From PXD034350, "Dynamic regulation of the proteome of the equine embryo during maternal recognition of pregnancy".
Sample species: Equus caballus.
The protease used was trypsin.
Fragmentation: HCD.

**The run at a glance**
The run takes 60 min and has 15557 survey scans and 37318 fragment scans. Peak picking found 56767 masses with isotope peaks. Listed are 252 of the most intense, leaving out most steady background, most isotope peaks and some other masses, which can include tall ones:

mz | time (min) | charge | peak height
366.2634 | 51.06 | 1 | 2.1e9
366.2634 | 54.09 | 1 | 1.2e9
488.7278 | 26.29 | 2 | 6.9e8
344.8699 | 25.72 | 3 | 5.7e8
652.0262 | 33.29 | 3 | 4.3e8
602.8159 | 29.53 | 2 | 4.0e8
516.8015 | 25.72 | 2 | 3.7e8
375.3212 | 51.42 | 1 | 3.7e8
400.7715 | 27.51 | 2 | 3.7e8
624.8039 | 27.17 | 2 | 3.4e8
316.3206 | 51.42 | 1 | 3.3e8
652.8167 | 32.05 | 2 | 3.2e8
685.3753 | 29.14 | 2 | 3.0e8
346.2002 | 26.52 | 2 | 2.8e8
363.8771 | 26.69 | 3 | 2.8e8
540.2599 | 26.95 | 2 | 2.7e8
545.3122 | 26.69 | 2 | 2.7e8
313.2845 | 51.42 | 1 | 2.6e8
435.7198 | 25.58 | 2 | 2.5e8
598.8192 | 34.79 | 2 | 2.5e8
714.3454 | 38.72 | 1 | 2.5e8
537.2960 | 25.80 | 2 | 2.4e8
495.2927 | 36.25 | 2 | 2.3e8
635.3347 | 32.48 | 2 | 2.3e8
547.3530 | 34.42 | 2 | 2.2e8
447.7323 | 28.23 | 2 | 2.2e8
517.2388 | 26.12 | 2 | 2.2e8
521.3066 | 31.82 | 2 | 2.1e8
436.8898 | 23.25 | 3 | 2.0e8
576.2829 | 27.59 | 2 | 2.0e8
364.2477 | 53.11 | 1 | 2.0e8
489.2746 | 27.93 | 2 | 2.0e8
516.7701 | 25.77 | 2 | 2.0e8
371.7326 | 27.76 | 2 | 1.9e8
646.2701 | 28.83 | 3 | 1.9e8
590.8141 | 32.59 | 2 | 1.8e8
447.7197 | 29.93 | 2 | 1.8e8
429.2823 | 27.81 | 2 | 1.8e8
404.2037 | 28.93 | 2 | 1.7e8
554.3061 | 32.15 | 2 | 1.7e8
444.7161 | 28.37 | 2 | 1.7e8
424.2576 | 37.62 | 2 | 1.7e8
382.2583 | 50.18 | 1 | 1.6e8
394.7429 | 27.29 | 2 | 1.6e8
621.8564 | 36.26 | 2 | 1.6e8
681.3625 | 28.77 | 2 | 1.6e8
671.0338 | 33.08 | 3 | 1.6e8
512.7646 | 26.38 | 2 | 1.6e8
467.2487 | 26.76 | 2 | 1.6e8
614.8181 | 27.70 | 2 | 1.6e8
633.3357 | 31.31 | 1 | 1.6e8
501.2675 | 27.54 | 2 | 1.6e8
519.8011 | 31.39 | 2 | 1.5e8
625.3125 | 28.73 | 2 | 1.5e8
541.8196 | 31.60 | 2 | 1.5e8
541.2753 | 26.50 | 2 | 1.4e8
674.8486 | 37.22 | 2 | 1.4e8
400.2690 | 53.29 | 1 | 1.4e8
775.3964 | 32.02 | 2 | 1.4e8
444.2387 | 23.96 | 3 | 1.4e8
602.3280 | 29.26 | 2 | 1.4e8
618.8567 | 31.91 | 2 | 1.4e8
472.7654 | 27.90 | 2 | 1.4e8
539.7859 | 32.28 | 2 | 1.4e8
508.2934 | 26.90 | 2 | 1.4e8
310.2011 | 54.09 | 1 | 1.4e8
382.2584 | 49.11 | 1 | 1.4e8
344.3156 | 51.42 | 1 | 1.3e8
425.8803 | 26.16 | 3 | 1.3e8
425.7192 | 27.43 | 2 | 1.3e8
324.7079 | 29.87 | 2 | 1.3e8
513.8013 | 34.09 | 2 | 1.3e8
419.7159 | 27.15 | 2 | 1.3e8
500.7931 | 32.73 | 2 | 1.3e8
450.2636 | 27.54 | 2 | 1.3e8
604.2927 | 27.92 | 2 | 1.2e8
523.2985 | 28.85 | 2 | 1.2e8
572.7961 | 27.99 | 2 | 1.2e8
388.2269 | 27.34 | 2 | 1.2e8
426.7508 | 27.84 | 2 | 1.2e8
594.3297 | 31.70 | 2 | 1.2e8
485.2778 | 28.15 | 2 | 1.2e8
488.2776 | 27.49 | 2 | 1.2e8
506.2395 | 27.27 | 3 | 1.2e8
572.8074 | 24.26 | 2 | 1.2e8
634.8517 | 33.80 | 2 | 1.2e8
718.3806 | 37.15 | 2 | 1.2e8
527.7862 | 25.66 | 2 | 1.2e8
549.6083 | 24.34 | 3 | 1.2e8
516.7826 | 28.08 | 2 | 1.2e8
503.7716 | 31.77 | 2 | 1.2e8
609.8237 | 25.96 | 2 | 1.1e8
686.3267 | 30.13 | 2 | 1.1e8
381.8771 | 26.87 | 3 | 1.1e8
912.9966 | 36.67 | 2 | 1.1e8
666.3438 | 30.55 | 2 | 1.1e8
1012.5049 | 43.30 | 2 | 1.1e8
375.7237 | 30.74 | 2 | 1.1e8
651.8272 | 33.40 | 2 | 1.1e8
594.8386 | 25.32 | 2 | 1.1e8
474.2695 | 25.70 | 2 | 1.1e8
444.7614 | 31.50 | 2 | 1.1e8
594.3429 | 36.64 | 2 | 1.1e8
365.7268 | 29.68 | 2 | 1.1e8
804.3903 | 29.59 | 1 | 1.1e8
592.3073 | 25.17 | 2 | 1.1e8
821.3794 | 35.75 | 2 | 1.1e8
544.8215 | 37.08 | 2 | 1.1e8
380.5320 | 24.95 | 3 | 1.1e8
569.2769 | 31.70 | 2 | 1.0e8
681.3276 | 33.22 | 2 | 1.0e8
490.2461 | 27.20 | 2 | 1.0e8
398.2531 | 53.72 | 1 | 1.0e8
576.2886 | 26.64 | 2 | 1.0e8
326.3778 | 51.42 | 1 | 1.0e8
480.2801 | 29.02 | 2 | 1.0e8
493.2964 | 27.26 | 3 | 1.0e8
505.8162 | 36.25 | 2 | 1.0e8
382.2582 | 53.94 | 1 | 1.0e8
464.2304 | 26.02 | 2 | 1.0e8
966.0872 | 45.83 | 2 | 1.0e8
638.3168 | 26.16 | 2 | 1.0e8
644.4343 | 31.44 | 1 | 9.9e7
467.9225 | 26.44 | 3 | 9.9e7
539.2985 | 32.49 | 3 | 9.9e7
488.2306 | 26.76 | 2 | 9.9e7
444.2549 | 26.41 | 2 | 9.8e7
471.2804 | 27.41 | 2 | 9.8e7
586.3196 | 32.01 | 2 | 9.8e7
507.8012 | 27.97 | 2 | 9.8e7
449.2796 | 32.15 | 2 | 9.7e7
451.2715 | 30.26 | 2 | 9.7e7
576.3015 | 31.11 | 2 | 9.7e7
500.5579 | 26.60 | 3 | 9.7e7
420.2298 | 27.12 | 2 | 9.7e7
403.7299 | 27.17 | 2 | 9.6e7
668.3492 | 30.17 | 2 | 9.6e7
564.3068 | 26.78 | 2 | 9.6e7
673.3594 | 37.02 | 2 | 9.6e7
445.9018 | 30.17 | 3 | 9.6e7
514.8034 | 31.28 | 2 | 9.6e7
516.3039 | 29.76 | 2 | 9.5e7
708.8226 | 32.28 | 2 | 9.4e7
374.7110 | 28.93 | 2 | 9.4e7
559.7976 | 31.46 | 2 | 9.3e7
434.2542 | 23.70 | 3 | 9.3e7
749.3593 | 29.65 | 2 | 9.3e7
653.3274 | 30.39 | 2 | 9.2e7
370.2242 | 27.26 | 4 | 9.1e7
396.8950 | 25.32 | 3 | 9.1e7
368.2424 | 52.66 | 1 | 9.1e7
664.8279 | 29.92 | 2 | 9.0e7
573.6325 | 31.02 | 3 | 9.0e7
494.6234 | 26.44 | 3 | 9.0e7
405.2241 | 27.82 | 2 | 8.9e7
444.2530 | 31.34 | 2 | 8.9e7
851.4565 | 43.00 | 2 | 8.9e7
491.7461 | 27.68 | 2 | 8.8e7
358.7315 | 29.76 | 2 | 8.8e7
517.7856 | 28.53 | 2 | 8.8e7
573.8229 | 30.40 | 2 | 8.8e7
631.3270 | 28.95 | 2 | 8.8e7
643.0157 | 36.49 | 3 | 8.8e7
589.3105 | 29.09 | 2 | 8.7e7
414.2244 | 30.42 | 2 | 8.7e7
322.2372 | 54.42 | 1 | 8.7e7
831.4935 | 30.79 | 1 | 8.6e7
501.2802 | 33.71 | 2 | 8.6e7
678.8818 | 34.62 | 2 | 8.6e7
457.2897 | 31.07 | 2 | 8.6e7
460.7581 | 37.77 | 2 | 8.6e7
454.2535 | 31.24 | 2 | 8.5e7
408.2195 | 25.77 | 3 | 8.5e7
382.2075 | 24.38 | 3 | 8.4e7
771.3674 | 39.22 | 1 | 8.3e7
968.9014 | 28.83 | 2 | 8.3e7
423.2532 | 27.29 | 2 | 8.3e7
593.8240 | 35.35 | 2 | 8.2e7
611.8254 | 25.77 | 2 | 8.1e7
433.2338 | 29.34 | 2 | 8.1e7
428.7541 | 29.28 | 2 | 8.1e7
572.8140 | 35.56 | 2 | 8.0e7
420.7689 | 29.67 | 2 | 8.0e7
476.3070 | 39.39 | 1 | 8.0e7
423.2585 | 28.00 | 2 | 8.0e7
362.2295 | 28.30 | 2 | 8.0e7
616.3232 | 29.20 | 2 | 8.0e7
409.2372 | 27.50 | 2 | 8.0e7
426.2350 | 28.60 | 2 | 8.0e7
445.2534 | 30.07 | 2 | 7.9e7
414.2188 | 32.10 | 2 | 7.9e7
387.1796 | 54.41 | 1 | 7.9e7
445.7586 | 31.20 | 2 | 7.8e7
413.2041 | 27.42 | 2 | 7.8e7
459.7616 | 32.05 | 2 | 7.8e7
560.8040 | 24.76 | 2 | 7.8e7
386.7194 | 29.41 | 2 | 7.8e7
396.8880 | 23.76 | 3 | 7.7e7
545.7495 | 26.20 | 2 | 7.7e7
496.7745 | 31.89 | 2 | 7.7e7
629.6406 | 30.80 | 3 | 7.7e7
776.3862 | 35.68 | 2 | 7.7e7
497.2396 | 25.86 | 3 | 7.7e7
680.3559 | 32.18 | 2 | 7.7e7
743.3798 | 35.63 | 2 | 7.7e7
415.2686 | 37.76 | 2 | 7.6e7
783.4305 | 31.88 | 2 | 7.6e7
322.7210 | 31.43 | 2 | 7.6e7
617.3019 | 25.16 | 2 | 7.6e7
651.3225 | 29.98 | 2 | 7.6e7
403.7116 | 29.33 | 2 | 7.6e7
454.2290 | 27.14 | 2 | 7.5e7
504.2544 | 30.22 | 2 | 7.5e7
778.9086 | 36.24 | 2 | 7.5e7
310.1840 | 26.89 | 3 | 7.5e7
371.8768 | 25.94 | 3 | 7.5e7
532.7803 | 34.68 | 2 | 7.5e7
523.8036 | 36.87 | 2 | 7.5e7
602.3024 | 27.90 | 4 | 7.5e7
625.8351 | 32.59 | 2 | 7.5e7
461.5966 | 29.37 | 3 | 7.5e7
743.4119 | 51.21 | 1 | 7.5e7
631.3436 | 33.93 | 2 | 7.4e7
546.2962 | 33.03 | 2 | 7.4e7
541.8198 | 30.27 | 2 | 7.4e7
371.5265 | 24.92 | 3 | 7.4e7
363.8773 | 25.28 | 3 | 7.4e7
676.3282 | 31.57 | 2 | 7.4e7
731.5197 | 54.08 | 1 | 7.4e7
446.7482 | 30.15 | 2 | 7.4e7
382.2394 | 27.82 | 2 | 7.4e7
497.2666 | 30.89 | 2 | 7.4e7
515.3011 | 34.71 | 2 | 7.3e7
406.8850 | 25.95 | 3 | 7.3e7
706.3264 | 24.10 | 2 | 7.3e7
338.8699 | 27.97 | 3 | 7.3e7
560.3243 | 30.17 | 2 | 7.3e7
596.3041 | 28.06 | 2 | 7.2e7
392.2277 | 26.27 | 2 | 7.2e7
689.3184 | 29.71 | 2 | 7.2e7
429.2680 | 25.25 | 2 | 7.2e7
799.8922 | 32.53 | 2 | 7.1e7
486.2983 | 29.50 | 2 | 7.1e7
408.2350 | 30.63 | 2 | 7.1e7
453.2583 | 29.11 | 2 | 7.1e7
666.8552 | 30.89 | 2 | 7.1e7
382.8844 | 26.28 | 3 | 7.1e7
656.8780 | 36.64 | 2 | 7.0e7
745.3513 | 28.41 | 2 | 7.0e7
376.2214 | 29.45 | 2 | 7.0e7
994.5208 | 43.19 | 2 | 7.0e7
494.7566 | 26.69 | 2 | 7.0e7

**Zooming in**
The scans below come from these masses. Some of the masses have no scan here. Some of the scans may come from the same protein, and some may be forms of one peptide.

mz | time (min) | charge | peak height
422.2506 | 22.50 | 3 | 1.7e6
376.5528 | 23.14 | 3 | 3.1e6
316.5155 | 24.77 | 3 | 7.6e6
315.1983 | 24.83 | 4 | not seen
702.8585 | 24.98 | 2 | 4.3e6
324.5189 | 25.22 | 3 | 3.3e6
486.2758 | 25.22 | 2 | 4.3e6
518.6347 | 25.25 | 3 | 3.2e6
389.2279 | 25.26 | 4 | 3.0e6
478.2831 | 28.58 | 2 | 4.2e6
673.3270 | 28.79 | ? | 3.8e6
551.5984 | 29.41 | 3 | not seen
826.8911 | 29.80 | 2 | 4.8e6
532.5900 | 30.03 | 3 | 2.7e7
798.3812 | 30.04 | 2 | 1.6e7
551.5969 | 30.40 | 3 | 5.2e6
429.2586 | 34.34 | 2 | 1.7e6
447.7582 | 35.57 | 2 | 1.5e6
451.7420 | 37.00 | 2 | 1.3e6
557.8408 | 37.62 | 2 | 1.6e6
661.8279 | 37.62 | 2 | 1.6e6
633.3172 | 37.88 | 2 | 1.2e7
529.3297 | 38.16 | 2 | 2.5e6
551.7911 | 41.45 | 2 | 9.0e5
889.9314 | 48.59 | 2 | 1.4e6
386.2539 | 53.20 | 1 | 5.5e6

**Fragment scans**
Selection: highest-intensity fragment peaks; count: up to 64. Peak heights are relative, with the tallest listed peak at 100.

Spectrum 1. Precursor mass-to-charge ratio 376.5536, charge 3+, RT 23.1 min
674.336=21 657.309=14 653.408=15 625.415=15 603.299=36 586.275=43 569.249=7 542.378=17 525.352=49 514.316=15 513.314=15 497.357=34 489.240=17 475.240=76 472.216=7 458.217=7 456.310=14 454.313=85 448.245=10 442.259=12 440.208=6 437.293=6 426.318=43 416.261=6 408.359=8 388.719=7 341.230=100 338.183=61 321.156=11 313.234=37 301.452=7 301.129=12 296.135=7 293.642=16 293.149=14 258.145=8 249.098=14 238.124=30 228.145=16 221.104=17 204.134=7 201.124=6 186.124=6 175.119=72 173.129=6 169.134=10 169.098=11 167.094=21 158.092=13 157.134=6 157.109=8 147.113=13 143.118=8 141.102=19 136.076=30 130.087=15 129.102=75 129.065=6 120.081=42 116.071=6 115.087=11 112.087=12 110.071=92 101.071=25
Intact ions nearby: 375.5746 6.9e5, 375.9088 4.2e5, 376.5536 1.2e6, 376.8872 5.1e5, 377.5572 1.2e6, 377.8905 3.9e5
Peak identities:
- 101.071: Q immonium
- 110.071: H immonium
- 112.087: R-NH3 immonium
- 136.076: Y immonium
- 157.109: y1-H2O
- 158.092: y1-NH3
- 175.119: y1
- 228.145: b2
- 238.124: y3²⁺
- 293.642: y4-NH3²⁺
- 301.129: internal-HY
- 313.234: a3
- 321.156: y2-NH3
- 338.183: y2
- 341.230: b3
- 426.318: a4
- 454.313: b4
- 458.217: y3-NH3
- 475.240: y3
- 497.357: a5
- 525.352: b5
- 586.275: y4-NH3
- 603.299: y4
- 625.415: a6
- 653.408: b6
- 657.309: y5-NH3
- 674.336: y5
Top hit: RALLAQHYR (near certain)

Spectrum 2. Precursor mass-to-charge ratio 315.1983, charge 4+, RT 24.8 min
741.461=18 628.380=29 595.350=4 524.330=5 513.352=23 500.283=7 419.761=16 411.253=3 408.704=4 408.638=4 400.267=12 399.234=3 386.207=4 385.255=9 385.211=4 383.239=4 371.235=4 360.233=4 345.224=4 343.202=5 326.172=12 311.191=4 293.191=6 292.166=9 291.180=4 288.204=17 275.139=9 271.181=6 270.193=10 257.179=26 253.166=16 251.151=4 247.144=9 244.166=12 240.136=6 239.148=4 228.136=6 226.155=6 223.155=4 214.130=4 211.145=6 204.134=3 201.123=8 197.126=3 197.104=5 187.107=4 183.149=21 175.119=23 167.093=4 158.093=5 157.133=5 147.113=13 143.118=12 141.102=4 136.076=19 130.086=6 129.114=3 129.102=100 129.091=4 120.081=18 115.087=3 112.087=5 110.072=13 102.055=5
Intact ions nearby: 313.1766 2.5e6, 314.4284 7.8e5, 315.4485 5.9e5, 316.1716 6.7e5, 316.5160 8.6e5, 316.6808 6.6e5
Peak identities:
- 112.087: R-NH3 immonium
- 129.102: y1-H2O
- 129.114: R immonium
- 130.086: y1-NH3
- 136.076: Y immonium
- 147.113: y1
- 226.155: y2-H2O
- 244.166: y2
- 257.179: y4²⁺
- 275.139: b2-NH3
- 292.166: b2
- 326.172: internal-PLD
- 371.235: y6²⁺
- 383.239: y3-NH3
- 400.267: y3
- 419.761: y7²⁺
- 500.283: b4-NH3
- 513.352: y4
- 628.380: y5
- 741.461: y6
Top hit: KYKPLDLRPK (near certain)

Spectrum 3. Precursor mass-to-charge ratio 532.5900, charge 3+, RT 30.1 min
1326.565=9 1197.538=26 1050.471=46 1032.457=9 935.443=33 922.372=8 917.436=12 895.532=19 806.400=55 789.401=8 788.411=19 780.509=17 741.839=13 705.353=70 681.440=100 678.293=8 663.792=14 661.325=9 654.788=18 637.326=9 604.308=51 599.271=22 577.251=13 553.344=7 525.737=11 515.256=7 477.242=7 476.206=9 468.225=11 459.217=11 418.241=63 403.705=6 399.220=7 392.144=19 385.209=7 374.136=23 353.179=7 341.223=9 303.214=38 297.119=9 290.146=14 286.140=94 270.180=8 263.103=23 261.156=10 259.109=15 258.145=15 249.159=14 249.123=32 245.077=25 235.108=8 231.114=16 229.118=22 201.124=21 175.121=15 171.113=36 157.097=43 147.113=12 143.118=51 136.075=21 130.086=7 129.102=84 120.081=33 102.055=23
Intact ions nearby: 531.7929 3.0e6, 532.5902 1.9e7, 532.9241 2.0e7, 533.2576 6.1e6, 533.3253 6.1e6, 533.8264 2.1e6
Peak identities:
- 102.055: E immonium
- 120.081: F immonium
- 129.102: y1-H2O
- 130.086: y1-NH3
- 143.118: a2
- 147.113: y1
- 157.097: internal-GV
- 171.113: b2
- 201.124: internal-VE-CO
- 229.118: internal-VE
- 235.108: internal-FD-CO
- 245.077: internal-DE
- 263.103: internal-FD
- 270.180: b3
- 286.140: internal-GVE
- 303.214: y2
- 353.179: y6²⁺
- 374.136: internal-EFD-H2O
- 392.144: internal-EFD
- 399.220: b4
- 403.705: y7²⁺
- 418.241: y3
- 459.217: y8-H2O²⁺
- 468.225: y8²⁺
- 515.256: y4-H2O
- 525.737: y9²⁺
- 599.271: y10²⁺
- 604.308: y5
- 654.788: y11-H2O²⁺
- 661.325: b6
- 663.792: y11²⁺
- 705.353: y6
- 741.839: y13²⁺
- 806.400: y7
- 917.436: y8-H2O
- 935.443: y8
- 1032.457: y9-H2O
- 1050.471: y9
- 1197.538: y10
Top hit: LGVEFDETTADDRK (near certain)

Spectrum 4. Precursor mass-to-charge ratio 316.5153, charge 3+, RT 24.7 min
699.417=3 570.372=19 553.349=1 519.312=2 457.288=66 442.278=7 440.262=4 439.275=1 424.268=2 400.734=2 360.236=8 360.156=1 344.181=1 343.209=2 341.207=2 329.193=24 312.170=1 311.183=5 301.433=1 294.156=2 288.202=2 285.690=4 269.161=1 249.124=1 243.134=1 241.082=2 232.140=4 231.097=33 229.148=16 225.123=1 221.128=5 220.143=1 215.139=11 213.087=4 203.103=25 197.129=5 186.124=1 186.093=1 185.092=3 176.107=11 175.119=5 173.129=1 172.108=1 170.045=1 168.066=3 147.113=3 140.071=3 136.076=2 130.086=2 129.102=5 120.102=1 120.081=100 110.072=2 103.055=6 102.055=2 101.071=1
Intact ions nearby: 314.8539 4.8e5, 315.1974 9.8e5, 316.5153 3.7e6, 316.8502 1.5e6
Peak identities:
- 102.055: E immonium
- 120.081: F immonium
- 129.102: y1-H2O
- 130.086: y1-NH3
- 147.113: y1
- 172.108: y3-NH3²⁺
- 203.103: internal-TE-CO
- 213.087: internal-TE-H2O
- 215.139: internal-EL-CO
- 221.128: a2
- 225.123: internal-EL-H2O
- 229.148: y4²⁺
- 231.097: internal-TE
- 243.134: internal-EL
- 249.124: b2
- 285.690: y5²⁺
- 311.183: internal-PGR
- 341.207: y6-H2O²⁺
- 343.209: y3-NH3
- 344.181: internal-TEL
- 360.156: b3-H2O
- 360.236: y3
- 400.734: y7²⁺
- 424.268: internal-LPGR
- 439.275: y4-H2O
- 440.262: y4-NH3
- 457.288: y4
- 553.349: y5-NH3
- 570.372: y5
- 699.417: y6
Top hit: FTELPGRK (near certain)

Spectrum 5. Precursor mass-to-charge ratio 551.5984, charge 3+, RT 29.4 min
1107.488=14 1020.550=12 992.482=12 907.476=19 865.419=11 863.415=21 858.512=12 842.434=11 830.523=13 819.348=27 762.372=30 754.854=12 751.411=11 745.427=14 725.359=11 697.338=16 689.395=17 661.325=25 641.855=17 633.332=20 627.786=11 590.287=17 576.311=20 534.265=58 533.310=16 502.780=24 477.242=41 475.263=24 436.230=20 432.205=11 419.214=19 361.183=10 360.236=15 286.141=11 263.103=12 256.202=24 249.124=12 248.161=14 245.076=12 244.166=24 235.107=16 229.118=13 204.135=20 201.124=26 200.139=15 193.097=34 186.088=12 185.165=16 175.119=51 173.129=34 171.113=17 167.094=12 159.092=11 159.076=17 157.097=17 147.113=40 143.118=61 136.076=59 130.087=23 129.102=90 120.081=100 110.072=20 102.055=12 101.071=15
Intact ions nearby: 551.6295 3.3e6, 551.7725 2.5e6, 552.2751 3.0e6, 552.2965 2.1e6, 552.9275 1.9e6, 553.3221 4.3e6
Peak identities:
- 102.055: E immonium
- 120.081: F immonium
- 129.102: y1-H2O
- 130.087: y1-NH3
- 143.118: a2
- 147.113: y1
- 171.113: b2
- 286.141: internal-GVE
- 475.263: y3
- 590.287: y4
- 627.786: y10²⁺
- 661.325: b6
- 762.372: y6
- 863.415: y7
- 992.482: y8
- 1107.488: y9
Top hit: LGVEFDETTADD[+57.0215]RK (toss-up)

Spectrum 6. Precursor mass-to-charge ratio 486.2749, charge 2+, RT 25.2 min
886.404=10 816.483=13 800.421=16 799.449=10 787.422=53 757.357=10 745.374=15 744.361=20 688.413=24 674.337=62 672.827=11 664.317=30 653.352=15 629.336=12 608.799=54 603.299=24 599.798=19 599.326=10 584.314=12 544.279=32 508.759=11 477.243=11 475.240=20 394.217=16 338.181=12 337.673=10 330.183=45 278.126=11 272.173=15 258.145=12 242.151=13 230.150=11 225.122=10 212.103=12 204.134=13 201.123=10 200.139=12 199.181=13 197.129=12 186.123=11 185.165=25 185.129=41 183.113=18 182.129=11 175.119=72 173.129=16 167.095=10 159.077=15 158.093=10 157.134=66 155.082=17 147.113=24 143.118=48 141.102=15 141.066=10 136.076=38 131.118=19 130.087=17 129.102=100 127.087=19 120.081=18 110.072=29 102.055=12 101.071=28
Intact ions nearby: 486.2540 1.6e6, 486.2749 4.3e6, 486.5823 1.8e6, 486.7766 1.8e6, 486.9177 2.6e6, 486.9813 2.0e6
Relative to scan 1, the neutral mass is about 156.10 Da lighter. The peaks in common include scan 1's y1, y2, y3, y4 and y5. Moved by the same mass: that scan's b3 to 185.129 (b2 here).
Peak identities:
- 101.071: Q immonium
- 110.072: H immonium
- 136.076: Y immonium
- 157.134: a2
- 158.093: y1-NH3
- 175.119: y1
- 185.129: b2
- 337.673: y5²⁺
- 338.181: y2
- 394.217: y6²⁺
- 475.240: y3
- 603.299: y4
- 674.337: y5
- 787.422: y6
Top hit: ALLAQHYR (near certain)

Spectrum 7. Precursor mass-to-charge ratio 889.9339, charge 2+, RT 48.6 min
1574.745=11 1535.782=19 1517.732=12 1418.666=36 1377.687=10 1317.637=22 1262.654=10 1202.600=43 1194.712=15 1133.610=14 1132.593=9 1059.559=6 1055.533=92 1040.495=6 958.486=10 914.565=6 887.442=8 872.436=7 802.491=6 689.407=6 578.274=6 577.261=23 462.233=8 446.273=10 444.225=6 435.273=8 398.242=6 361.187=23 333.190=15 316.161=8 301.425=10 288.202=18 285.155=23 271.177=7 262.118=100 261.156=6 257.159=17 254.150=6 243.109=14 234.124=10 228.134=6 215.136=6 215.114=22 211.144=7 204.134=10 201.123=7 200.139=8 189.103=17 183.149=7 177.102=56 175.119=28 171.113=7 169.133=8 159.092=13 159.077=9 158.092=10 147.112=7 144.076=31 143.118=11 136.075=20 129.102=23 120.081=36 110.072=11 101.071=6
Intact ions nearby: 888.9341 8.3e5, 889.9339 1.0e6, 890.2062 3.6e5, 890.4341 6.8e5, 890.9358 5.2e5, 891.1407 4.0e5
Peak identities:
- 120.081: F immonium
- 136.075: Y immonium
- 158.092: y1-NH3
- 175.119: y1
- 177.102: a1
- 201.123: internal-VT
- 234.124: a2
- 262.118: b2
- 333.190: a3
- 361.187: b3
- 435.273: y3
- 444.225: b4-H2O
- 462.233: b4
- 577.261: b5
- 958.486: y7
- 1055.533: y8
- 1202.600: y9
- 1317.637: y10
- 1418.666: y11
- 1517.732: y12
- 1574.745: y13
Top hit: [+57.0215]-FGVTDFPSC[+57.0215]YLLFR (very likely)

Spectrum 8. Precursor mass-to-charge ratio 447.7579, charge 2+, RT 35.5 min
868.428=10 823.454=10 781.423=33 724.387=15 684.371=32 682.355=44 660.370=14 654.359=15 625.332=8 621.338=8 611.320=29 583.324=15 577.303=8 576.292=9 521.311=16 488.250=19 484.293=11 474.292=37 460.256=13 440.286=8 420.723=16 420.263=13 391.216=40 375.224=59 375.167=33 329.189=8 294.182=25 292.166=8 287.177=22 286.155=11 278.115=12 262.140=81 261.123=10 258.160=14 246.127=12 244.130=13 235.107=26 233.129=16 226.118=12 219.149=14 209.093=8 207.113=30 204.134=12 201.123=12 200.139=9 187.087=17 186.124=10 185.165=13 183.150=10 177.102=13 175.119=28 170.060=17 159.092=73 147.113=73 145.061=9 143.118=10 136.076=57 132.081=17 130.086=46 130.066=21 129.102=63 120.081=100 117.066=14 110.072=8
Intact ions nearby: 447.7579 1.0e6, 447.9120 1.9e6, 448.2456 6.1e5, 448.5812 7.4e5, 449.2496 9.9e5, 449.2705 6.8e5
Peak identities:
- 120.081: F immonium
- 129.102: y1-H2O
- 130.086: y1-NH3
- 136.076: Y immonium
- 147.113: y1
- 183.150: a2
- 294.182: y2
- 375.167: internal-PYN
- 391.216: y6²⁺
- 460.256: a4
- 488.250: b4
- 521.311: y4
- 583.324: b5-H2O
- 684.371: y5
- 781.423: y6
Top hit: IPYNLFK (very likely)

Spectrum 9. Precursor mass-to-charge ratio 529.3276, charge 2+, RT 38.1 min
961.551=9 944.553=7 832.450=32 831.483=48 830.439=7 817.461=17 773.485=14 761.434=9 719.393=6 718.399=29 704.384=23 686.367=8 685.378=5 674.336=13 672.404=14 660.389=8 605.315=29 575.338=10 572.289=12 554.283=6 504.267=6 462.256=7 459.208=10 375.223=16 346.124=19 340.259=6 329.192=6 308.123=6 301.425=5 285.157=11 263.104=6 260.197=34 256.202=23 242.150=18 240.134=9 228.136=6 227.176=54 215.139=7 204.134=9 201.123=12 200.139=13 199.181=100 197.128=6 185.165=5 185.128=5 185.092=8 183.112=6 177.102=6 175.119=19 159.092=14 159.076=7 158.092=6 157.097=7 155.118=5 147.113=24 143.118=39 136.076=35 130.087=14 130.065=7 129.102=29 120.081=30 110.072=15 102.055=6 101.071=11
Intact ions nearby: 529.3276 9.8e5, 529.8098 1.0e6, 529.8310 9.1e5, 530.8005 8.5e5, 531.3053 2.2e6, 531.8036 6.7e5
Peak identities:
- 102.055: E immonium
- 129.102: y1-H2O
- 130.087: y1-NH3
- 147.113: y1
- 199.181: a2
- 227.176: b2
- 260.197: y2
- 340.259: b3
- 346.124: internal-TED
- 375.223: y3
- 459.208: internal-ITED
- 504.267: y4
- 605.315: y5
- 718.399: y6
- 831.483: y7
Top hit: ILLITEDLK (near certain)

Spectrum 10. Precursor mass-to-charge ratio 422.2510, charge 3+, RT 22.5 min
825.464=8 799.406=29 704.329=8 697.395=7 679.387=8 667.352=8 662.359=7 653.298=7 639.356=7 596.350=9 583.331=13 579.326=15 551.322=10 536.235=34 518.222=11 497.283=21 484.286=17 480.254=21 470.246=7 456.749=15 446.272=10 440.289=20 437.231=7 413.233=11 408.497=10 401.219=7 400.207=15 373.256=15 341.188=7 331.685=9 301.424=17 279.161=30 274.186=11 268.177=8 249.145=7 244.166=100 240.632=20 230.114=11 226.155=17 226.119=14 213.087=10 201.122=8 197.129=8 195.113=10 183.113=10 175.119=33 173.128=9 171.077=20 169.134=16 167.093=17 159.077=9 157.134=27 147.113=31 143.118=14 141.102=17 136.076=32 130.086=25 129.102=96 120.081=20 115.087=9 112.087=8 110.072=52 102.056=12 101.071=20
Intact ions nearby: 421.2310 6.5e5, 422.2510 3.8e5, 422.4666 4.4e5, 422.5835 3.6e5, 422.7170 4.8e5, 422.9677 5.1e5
Peak identities:
- 101.071: Q immonium
- 112.087: R-NH3 immonium
- 129.102: y1-H2O
- 130.086: y1-NH3
- 147.113: y1
- 226.155: y2-H2O
- 240.632: b4-NH3²⁺
- 244.166: y2
- 249.145: b4²⁺
- 268.177: b2-NH3
- 413.233: b7²⁺
- 440.289: y4
- 480.254: b4-NH3
- 497.283: b4
- 551.322: y5-NH3
- 579.326: b5-NH3
- 596.350: b5
- 679.387: b6-H2O
- 697.395: b6
- 825.464: b7
Top hit: KRPDVTQPVPK (near certain)

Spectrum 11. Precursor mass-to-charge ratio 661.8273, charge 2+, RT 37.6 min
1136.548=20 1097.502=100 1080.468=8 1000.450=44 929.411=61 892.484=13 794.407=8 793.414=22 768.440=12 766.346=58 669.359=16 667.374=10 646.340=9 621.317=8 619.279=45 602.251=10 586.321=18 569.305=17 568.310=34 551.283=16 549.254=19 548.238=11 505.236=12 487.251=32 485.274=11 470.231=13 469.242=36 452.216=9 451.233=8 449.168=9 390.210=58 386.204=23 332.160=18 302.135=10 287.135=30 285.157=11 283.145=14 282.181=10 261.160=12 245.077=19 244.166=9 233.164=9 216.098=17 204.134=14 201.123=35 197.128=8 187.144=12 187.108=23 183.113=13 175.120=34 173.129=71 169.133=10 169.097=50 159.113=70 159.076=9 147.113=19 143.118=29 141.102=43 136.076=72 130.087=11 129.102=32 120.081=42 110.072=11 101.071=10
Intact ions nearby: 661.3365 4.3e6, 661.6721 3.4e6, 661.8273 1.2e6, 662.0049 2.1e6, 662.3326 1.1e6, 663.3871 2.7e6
Peak identities:
- 120.081: F immonium
- 129.102: y1-H2O
- 130.087: y1-NH3
- 147.113: y1
- 159.113: a2
- 169.097: b2-H2O
- 187.108: b2
- 302.135: b3
- 646.340: y5
- 793.414: y6
- 892.484: y7
- 1136.548: y9
Top hit: SVDEVFD[+57.0215]EVVK (toss-up); SVDEVFDE[+57.0215]VVK (long shot)
The site of the modification is ambiguous.

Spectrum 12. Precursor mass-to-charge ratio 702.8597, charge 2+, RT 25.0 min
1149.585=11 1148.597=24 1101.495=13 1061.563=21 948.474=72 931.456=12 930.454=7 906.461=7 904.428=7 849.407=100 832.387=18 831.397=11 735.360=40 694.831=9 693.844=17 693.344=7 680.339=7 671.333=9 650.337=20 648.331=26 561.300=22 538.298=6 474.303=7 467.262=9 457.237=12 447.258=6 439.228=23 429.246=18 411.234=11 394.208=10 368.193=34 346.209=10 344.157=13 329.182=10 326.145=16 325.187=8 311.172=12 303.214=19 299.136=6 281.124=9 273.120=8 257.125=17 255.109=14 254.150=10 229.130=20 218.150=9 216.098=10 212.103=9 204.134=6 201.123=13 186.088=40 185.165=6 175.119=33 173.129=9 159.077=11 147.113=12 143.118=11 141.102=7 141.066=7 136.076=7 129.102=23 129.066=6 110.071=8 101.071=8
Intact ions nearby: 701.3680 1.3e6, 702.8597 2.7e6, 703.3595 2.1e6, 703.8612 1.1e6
Peak identities:
- 101.071: a2
- 129.066: b2
- 129.102: y1-H2O
- 141.066: internal-AS-H2O
- 147.113: y1
- 159.077: internal-AS
- 186.088: b3
- 201.123: y2-NH3
- 216.098: internal-GAS
- 218.150: y2
- 229.130: a4
- 257.125: b4
- 273.120: internal-GGAS
- 326.145: b5-H2O
- 329.182: y3-NH3
- 344.157: b5
- 346.209: y3
- 429.246: y4-H2O
- 439.228: b6-H2O
- 447.258: y4
- 457.237: b6
- 538.298: b7-H2O
- 561.300: y6
- 648.331: y7
- 735.360: y8
- 831.397: y9-H2O
- 832.387: y9-NH3
- 849.407: y9
- 931.456: y10-NH3
- 948.474: y10
- 1061.563: y11
- 1148.597: y12
Top hit: AGGASLVNSSGGTQAK (near certain)

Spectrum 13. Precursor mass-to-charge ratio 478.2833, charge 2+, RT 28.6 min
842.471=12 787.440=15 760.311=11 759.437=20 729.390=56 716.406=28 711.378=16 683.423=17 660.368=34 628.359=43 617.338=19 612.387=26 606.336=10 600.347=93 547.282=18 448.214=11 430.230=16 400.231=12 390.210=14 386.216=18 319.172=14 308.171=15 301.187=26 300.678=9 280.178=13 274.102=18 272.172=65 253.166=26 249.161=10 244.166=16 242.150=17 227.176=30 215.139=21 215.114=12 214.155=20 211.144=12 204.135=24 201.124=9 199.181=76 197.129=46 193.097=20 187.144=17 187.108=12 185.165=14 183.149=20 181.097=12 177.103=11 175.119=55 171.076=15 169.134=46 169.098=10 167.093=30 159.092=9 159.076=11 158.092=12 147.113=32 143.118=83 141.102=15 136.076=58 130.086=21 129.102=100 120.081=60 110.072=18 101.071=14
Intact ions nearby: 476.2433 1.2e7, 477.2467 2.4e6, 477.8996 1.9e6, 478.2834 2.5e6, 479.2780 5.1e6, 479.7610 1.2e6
Peak identities:
- 101.071: Q immonium
- 158.092: y1-NH3
- 175.119: y1
- 199.181: a2
- 227.176: b2
- 300.678: y5²⁺
- 390.210: y3
- 600.347: y5
- 711.378: y6-H2O
- 729.390: y6
- 842.471: y7
Top hit: IIEPIQSR (long shot); VPVLVE[+57.0215]SR (long shot)
Another sequence also explains some of the peaks.

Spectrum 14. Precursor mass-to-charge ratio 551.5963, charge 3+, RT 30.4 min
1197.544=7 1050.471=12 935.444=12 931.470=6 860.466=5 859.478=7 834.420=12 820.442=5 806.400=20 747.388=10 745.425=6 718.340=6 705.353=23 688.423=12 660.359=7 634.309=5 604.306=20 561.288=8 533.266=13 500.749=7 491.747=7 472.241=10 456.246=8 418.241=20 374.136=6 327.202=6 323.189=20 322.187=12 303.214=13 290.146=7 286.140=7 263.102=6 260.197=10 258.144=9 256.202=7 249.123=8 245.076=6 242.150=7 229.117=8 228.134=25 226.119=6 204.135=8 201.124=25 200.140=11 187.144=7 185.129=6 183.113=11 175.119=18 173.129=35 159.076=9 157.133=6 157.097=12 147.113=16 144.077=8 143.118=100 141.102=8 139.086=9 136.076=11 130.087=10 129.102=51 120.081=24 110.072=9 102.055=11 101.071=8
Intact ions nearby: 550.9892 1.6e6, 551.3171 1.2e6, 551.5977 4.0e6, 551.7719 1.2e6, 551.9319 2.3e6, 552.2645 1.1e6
Compared with scan 3, this peptide measures about 57.02 Da heavier. Recurring here: that scan's y2, y3, y5, y6, y7, y8, y9 and y10. Moved by the same mass: scan 3's b2 to 228.134, b3 to 327.202, b4 to 456.246, b6 to 718.340.
Peak identities:
- 102.055: E immonium
- 120.081: F immonium
- 129.102: y1-H2O
- 130.087: y1-NH3
- 143.118: a1
- 147.113: y1
- 157.097: internal-GV
- 200.140: a2
- 201.124: internal-VE-CO
- 228.134: b2
- 229.117: internal-VE
- 245.076: internal-DE
- 263.102: internal-FD
- 286.140: internal-GVE
- 303.214: y2
- 327.202: b3
- 418.241: y3
- 456.246: b4
- 533.266: y4
- 604.306: y5
- 705.353: y6
- 718.340: b6
- 806.400: y7
- 935.444: y8
- 1050.471: y9
- 1197.544: y10
Top hit: [+57.0215]-LGVEFDETTADDRK (likely)

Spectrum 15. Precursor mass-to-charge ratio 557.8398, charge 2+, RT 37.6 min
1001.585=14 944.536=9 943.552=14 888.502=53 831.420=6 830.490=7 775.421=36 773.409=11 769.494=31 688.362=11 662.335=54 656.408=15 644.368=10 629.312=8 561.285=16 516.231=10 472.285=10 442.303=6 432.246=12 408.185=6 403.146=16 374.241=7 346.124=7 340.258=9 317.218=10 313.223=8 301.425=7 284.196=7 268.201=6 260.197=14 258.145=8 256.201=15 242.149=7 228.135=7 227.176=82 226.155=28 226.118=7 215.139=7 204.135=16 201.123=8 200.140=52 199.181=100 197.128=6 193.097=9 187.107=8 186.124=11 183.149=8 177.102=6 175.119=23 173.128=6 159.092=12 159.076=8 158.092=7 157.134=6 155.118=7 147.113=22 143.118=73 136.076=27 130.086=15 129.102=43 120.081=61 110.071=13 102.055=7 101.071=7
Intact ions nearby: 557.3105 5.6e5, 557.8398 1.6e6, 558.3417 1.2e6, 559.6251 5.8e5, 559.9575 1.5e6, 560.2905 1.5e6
Compared with scan 9, this peptide measures about 57.02 Da heavier. Shared peaks include that scan's b2, b3, y1 and y2. Shifted by that mass: that scan's y3 to 432.246, y4 to 561.285, y5 to 662.335, y6 to 775.421, y7 to 888.502.
Peak identities:
- 102.055: E immonium
- 129.102: y1-H2O
- 130.086: y1-NH3
- 147.113: y1
- 199.181: a2
- 227.176: b2
- 260.197: y2
- 340.258: b3
- 403.146: internal-TED[+57.0215]
- 432.246: y3
- 516.231: internal-ITED[+57.0215]
- 561.285: y4
- 662.335: y5
- 775.421: y6
- 888.502: y7
- 1001.585: y8
Top hit: ILLITED[+57.0215]LK (likely)

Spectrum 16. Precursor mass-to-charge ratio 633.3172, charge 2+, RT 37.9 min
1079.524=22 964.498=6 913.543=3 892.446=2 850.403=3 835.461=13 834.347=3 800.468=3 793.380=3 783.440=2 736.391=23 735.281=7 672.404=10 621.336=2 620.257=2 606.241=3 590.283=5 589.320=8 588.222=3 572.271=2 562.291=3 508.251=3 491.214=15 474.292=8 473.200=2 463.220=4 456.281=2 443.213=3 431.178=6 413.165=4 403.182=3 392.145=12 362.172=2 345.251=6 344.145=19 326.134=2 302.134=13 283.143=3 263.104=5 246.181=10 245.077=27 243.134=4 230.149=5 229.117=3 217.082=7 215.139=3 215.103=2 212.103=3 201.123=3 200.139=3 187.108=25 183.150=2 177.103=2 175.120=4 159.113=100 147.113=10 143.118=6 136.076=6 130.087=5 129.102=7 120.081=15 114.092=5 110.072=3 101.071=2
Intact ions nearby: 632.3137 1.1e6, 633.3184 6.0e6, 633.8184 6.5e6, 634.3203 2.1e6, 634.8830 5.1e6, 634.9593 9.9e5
Peak identities:
- 120.081: F immonium
- 129.102: y1-H2O
- 130.087: y1-NH3
- 147.113: y1
- 159.113: a2
- 187.108: b2
- 201.123: internal-EV-CO
- 215.103: internal-VD
- 217.082: internal-DE-CO
- 229.117: internal-EV
- 245.077: internal-DE
- 246.181: y2
- 263.104: internal-FD
- 302.134: b3
- 326.134: internal-VDE-H2O
- 344.145: internal-VDE
- 345.251: y3
- 362.172: internal-VFD
- 392.145: internal-FDE
- 403.182: a4
- 413.165: b4-H2O
- 431.178: b4
- 443.213: internal-VDEV
- 456.281: y4-H2O
- 474.292: y4
- 491.214: internal-DEVF
- 589.320: y5
- 736.391: y6
- 835.461: y7
- 964.498: y8
- 1079.524: y9
Top hit: SVDEVFDEVVK (near certain)

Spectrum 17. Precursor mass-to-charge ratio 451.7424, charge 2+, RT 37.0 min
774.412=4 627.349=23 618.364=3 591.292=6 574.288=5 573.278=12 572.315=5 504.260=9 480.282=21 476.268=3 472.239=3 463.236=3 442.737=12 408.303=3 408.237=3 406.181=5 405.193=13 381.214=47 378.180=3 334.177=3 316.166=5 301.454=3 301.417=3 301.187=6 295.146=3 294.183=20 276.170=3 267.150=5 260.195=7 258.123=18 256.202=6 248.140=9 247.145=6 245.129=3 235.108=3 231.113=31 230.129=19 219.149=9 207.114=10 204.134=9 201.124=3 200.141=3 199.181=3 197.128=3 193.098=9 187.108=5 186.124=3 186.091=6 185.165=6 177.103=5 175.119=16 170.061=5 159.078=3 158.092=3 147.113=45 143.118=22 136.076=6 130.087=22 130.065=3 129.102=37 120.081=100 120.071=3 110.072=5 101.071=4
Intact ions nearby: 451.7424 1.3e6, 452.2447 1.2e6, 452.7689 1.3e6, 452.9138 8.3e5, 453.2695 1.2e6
Peak identities:
- 101.071: a1
- 120.081: F immonium
- 129.102: y1-H2O
- 130.087: y1-NH3
- 147.113: y1
- 187.108: internal-VS
- 207.114: internal-SF-CO
- 219.149: internal-FV-CO
- 235.108: internal-SF
- 247.145: internal-FV
- 248.140: a2
- 258.123: b2-H2O
- 267.150: internal-FF-CO
- 276.170: y2-H2O
- 294.183: y2
- 295.146: internal-FF
- 316.166: internal-FVS-H2O
- 334.177: internal-FVS
- 381.214: y3
- 405.193: b3-H2O
- 442.737: precursor-H2O²⁺
- 480.282: y4
- 504.260: b4-H2O
- 591.292: b5-H2O
- 627.349: y5
- 774.412: y6
Top hit: QFFVSFK (near certain)

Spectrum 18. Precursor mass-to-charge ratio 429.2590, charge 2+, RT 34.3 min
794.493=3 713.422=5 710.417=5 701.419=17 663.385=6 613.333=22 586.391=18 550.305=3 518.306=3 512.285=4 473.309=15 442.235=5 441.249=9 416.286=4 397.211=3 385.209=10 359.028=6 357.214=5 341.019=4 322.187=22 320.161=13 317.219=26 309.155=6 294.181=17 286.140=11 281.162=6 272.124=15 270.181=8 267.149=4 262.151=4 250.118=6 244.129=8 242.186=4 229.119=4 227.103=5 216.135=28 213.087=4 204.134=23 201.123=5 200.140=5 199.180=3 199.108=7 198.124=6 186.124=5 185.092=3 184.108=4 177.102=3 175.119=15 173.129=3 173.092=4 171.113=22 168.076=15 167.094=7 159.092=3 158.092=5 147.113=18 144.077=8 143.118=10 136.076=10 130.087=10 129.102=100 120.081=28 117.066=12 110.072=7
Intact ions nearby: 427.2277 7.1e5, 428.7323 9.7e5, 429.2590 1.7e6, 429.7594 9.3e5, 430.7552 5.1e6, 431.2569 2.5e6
Peak identities:
- 129.102: a1
- 130.087: y1-NH3
- 143.118: internal-LG-CO
- 147.113: y1
- 171.113: internal-LG
- 186.124: y2-H2O
- 201.123: internal-DL-CO
- 204.134: y2
- 229.119: internal-DL
- 244.129: a2
- 270.181: internal-LGV
- 272.124: b2
- 286.140: internal-DLG
- 317.219: y3
- 357.214: a3
- 385.209: b3
- 416.286: y4
- 473.309: y5
- 586.391: y6
- 701.419: y7
Top hit: [+57.0215]-VDLGVLGK (very likely)

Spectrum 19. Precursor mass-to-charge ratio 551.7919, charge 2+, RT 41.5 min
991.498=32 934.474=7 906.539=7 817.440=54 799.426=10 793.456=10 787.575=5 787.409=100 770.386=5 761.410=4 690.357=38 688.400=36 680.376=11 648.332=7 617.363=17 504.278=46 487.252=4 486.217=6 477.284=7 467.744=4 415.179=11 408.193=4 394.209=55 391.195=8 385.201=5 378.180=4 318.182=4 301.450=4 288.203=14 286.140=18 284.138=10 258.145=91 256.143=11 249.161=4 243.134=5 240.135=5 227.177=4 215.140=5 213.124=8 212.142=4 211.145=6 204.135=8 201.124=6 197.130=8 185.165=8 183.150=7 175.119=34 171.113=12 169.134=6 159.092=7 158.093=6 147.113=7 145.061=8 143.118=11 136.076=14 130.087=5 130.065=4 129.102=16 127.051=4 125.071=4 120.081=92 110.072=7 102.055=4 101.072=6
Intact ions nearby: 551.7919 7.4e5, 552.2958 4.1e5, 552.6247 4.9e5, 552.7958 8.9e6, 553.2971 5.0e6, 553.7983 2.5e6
Peak identities:
- 102.055: E immonium
- 145.061: a1
- 158.093: y1-NH3
- 175.119: y1
- 258.145: a2
- 286.140: b2
- 391.195: y3
- 415.179: b3
- 486.217: b4
- 487.252: y4-NH3
- 504.278: y4
- 617.363: y5
- 688.400: y6
- 799.426: y7-H2O
- 817.440: y7
Top hit: D[+57.0215]LEALITDR (long shot); [+57.0215]-DLEALITDR (long shot)
The site of the modification is ambiguous.

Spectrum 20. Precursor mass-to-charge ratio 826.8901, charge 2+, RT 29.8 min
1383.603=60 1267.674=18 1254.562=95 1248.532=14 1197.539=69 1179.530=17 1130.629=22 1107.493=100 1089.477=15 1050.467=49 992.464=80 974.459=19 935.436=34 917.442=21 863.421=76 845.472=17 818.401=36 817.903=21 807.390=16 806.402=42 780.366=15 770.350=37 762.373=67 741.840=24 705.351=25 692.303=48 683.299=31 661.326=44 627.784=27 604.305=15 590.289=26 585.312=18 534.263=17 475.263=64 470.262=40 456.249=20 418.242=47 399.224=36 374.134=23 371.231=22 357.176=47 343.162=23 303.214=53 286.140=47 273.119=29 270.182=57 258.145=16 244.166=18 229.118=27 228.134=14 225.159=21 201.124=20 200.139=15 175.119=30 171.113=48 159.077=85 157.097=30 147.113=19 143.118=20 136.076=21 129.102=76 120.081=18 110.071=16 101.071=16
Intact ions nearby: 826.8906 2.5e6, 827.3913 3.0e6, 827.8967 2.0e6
Peak identities:
- 120.081: F immonium
- 129.102: y1-H2O
- 143.118: a2
- 147.113: y1
- 157.097: internal-GV
- 171.113: b2
- 201.124: internal-VE-CO
- 229.118: internal-VE
- 270.182: b3
- 286.140: internal-GVE
- 303.214: y2
- 371.231: a4
- 399.224: b4
- 475.263: y3
- 590.289: y4
- 627.784: y10²⁺
- 661.326: b6
- 683.299: y11-H2O²⁺
- 692.303: y11²⁺
- 741.840: y12²⁺
- 762.373: y6
- 770.350: y13²⁺
- 863.421: y7
- 992.464: b9
- 1089.477: y9-H2O
- 1107.493: y9
- 1254.562: y10
- 1383.603: y11
Top hit: LGVEFDETTADD[+57.0215]RK (long shot); LGVEFDETTAD[+57.0215]DRK (long shot); LGVEFDE[+57.0215]TTADDRK (long shot)
The site of the modification is ambiguous.

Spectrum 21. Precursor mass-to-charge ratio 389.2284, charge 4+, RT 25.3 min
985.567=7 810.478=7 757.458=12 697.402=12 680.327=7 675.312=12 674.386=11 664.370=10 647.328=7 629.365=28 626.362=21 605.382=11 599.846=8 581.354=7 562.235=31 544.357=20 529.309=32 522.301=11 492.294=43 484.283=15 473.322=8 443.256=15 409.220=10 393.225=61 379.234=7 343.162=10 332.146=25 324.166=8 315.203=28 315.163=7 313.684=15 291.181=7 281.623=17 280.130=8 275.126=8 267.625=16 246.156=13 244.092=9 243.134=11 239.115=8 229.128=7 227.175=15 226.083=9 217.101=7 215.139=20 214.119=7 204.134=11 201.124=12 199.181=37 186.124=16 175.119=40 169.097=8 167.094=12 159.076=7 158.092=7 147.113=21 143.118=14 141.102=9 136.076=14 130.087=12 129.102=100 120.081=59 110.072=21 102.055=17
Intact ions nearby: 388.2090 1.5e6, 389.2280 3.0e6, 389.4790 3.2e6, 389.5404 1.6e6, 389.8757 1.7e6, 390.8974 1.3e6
Peak identities:
- 102.055: E immonium
- 129.102: y1-H2O
- 130.087: y1-NH3
- 147.113: y1
- 199.181: a2
- 201.124: y2-NH3
- 227.175: b2
- 315.203: y3
- 379.234: y7²⁺
- 484.283: y9-H2O²⁺
- 599.846: y11²⁺
- 629.365: y6
- 664.370: y12²⁺
- 757.458: y7
- 985.567: y9
Top hit: ILENVEVKGEKPAK (near certain)

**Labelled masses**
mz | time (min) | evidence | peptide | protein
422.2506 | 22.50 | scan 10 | KRPDVTQPVPK | INHBA
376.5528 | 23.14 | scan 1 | RALLAQHYR | UAP1L1
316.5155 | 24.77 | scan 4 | FTELPGRK | NADH dehydrogenase [ubiquinone] 1 alpha subcomplex subunit 10, mitochondrial (K9K3S9)
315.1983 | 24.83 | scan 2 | KYKPLDLRPK | RPL35
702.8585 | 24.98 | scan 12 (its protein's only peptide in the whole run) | AGGASLVNSSGGTQAK | RPA1 (rests on one peptide)
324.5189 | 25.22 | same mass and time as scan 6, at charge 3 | ALLAQHYR | UAP1L1
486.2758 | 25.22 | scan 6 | ALLAQHYR | UAP1L1
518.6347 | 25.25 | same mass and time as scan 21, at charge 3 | ILENVEVKGEKPAK | PPID
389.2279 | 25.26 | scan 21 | ILENVEVKGEKPAK | PPID
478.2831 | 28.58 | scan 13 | IIEPIQSR (only a guess) | -
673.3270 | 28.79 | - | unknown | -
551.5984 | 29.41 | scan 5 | LGVEFDETTADD[+57.0215]RK (only a guess) | FABP3, if the peptide is right
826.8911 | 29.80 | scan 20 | LGVEFDETTADD[+57.0215]RK (only a guess) | FABP3, if the peptide is right
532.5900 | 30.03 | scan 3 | LGVEFDETTADDRK | FABP3
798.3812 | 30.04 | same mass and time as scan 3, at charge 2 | LGVEFDETTADDRK | FABP3
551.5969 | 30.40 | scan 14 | [+57.0215]-LGVEFDETTADDRK (uncertain) | FABP3, if the peptide is right
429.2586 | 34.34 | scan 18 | [+57.0215]-VDLGVLGK | PGM1
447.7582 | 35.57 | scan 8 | IPYNLFK | QSOX1
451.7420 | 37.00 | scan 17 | QFFVSFK | INHBA
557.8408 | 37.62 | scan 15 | ILLITED[+57.0215]LK (uncertain) | PPID, if the peptide is right
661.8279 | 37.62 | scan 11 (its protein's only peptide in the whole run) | SVDEVFD[+57.0215]EVVK (only a guess) | UMP-CMP kinase-like protein (K9KBE8), if the peptide is right (rests on one peptide)
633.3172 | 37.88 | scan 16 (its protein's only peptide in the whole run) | SVDEVFDEVVK | UMP-CMP kinase-like protein (K9KBE8) (rests on one peptide)
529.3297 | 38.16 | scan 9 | ILLITEDLK | PPID
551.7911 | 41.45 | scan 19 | D[+57.0215]LEALITDR (only a guess) | PGM1, if the peptide is right
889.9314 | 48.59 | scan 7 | [+57.0215]-FGVTDFPSC[+57.0215]YLLFR | QSOX1
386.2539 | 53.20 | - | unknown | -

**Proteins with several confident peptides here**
- Scans 1 and 6: 2 peptides of UDP-N-acetylhexosamine pyrophosphorylase-like protein 1 (UAP1L1, A0A3Q2GW03). These scans cover residues 425-433 of its 504 residues.
- Scans 7 and 8: 2 peptides of Sulfhydryl oxidase (QSOX1, A0A9L0S1K0). These scans cover residues 237-250 and 374-380 of its 761 residues.
- Scans 9 and 21: 2 peptides of Peptidyl-prolyl cis-trans isomerase D (PPID, F7DFM9). These scans cover residues 161-174 and 219-227 of its 398 residues. Scan 15 may belong here too.
- Scans 10 and 17: 2 peptides of Inhibin beta A chain (INHBA, P55102). These scans cover residues 70-80 and 325-331 of its 426 residues.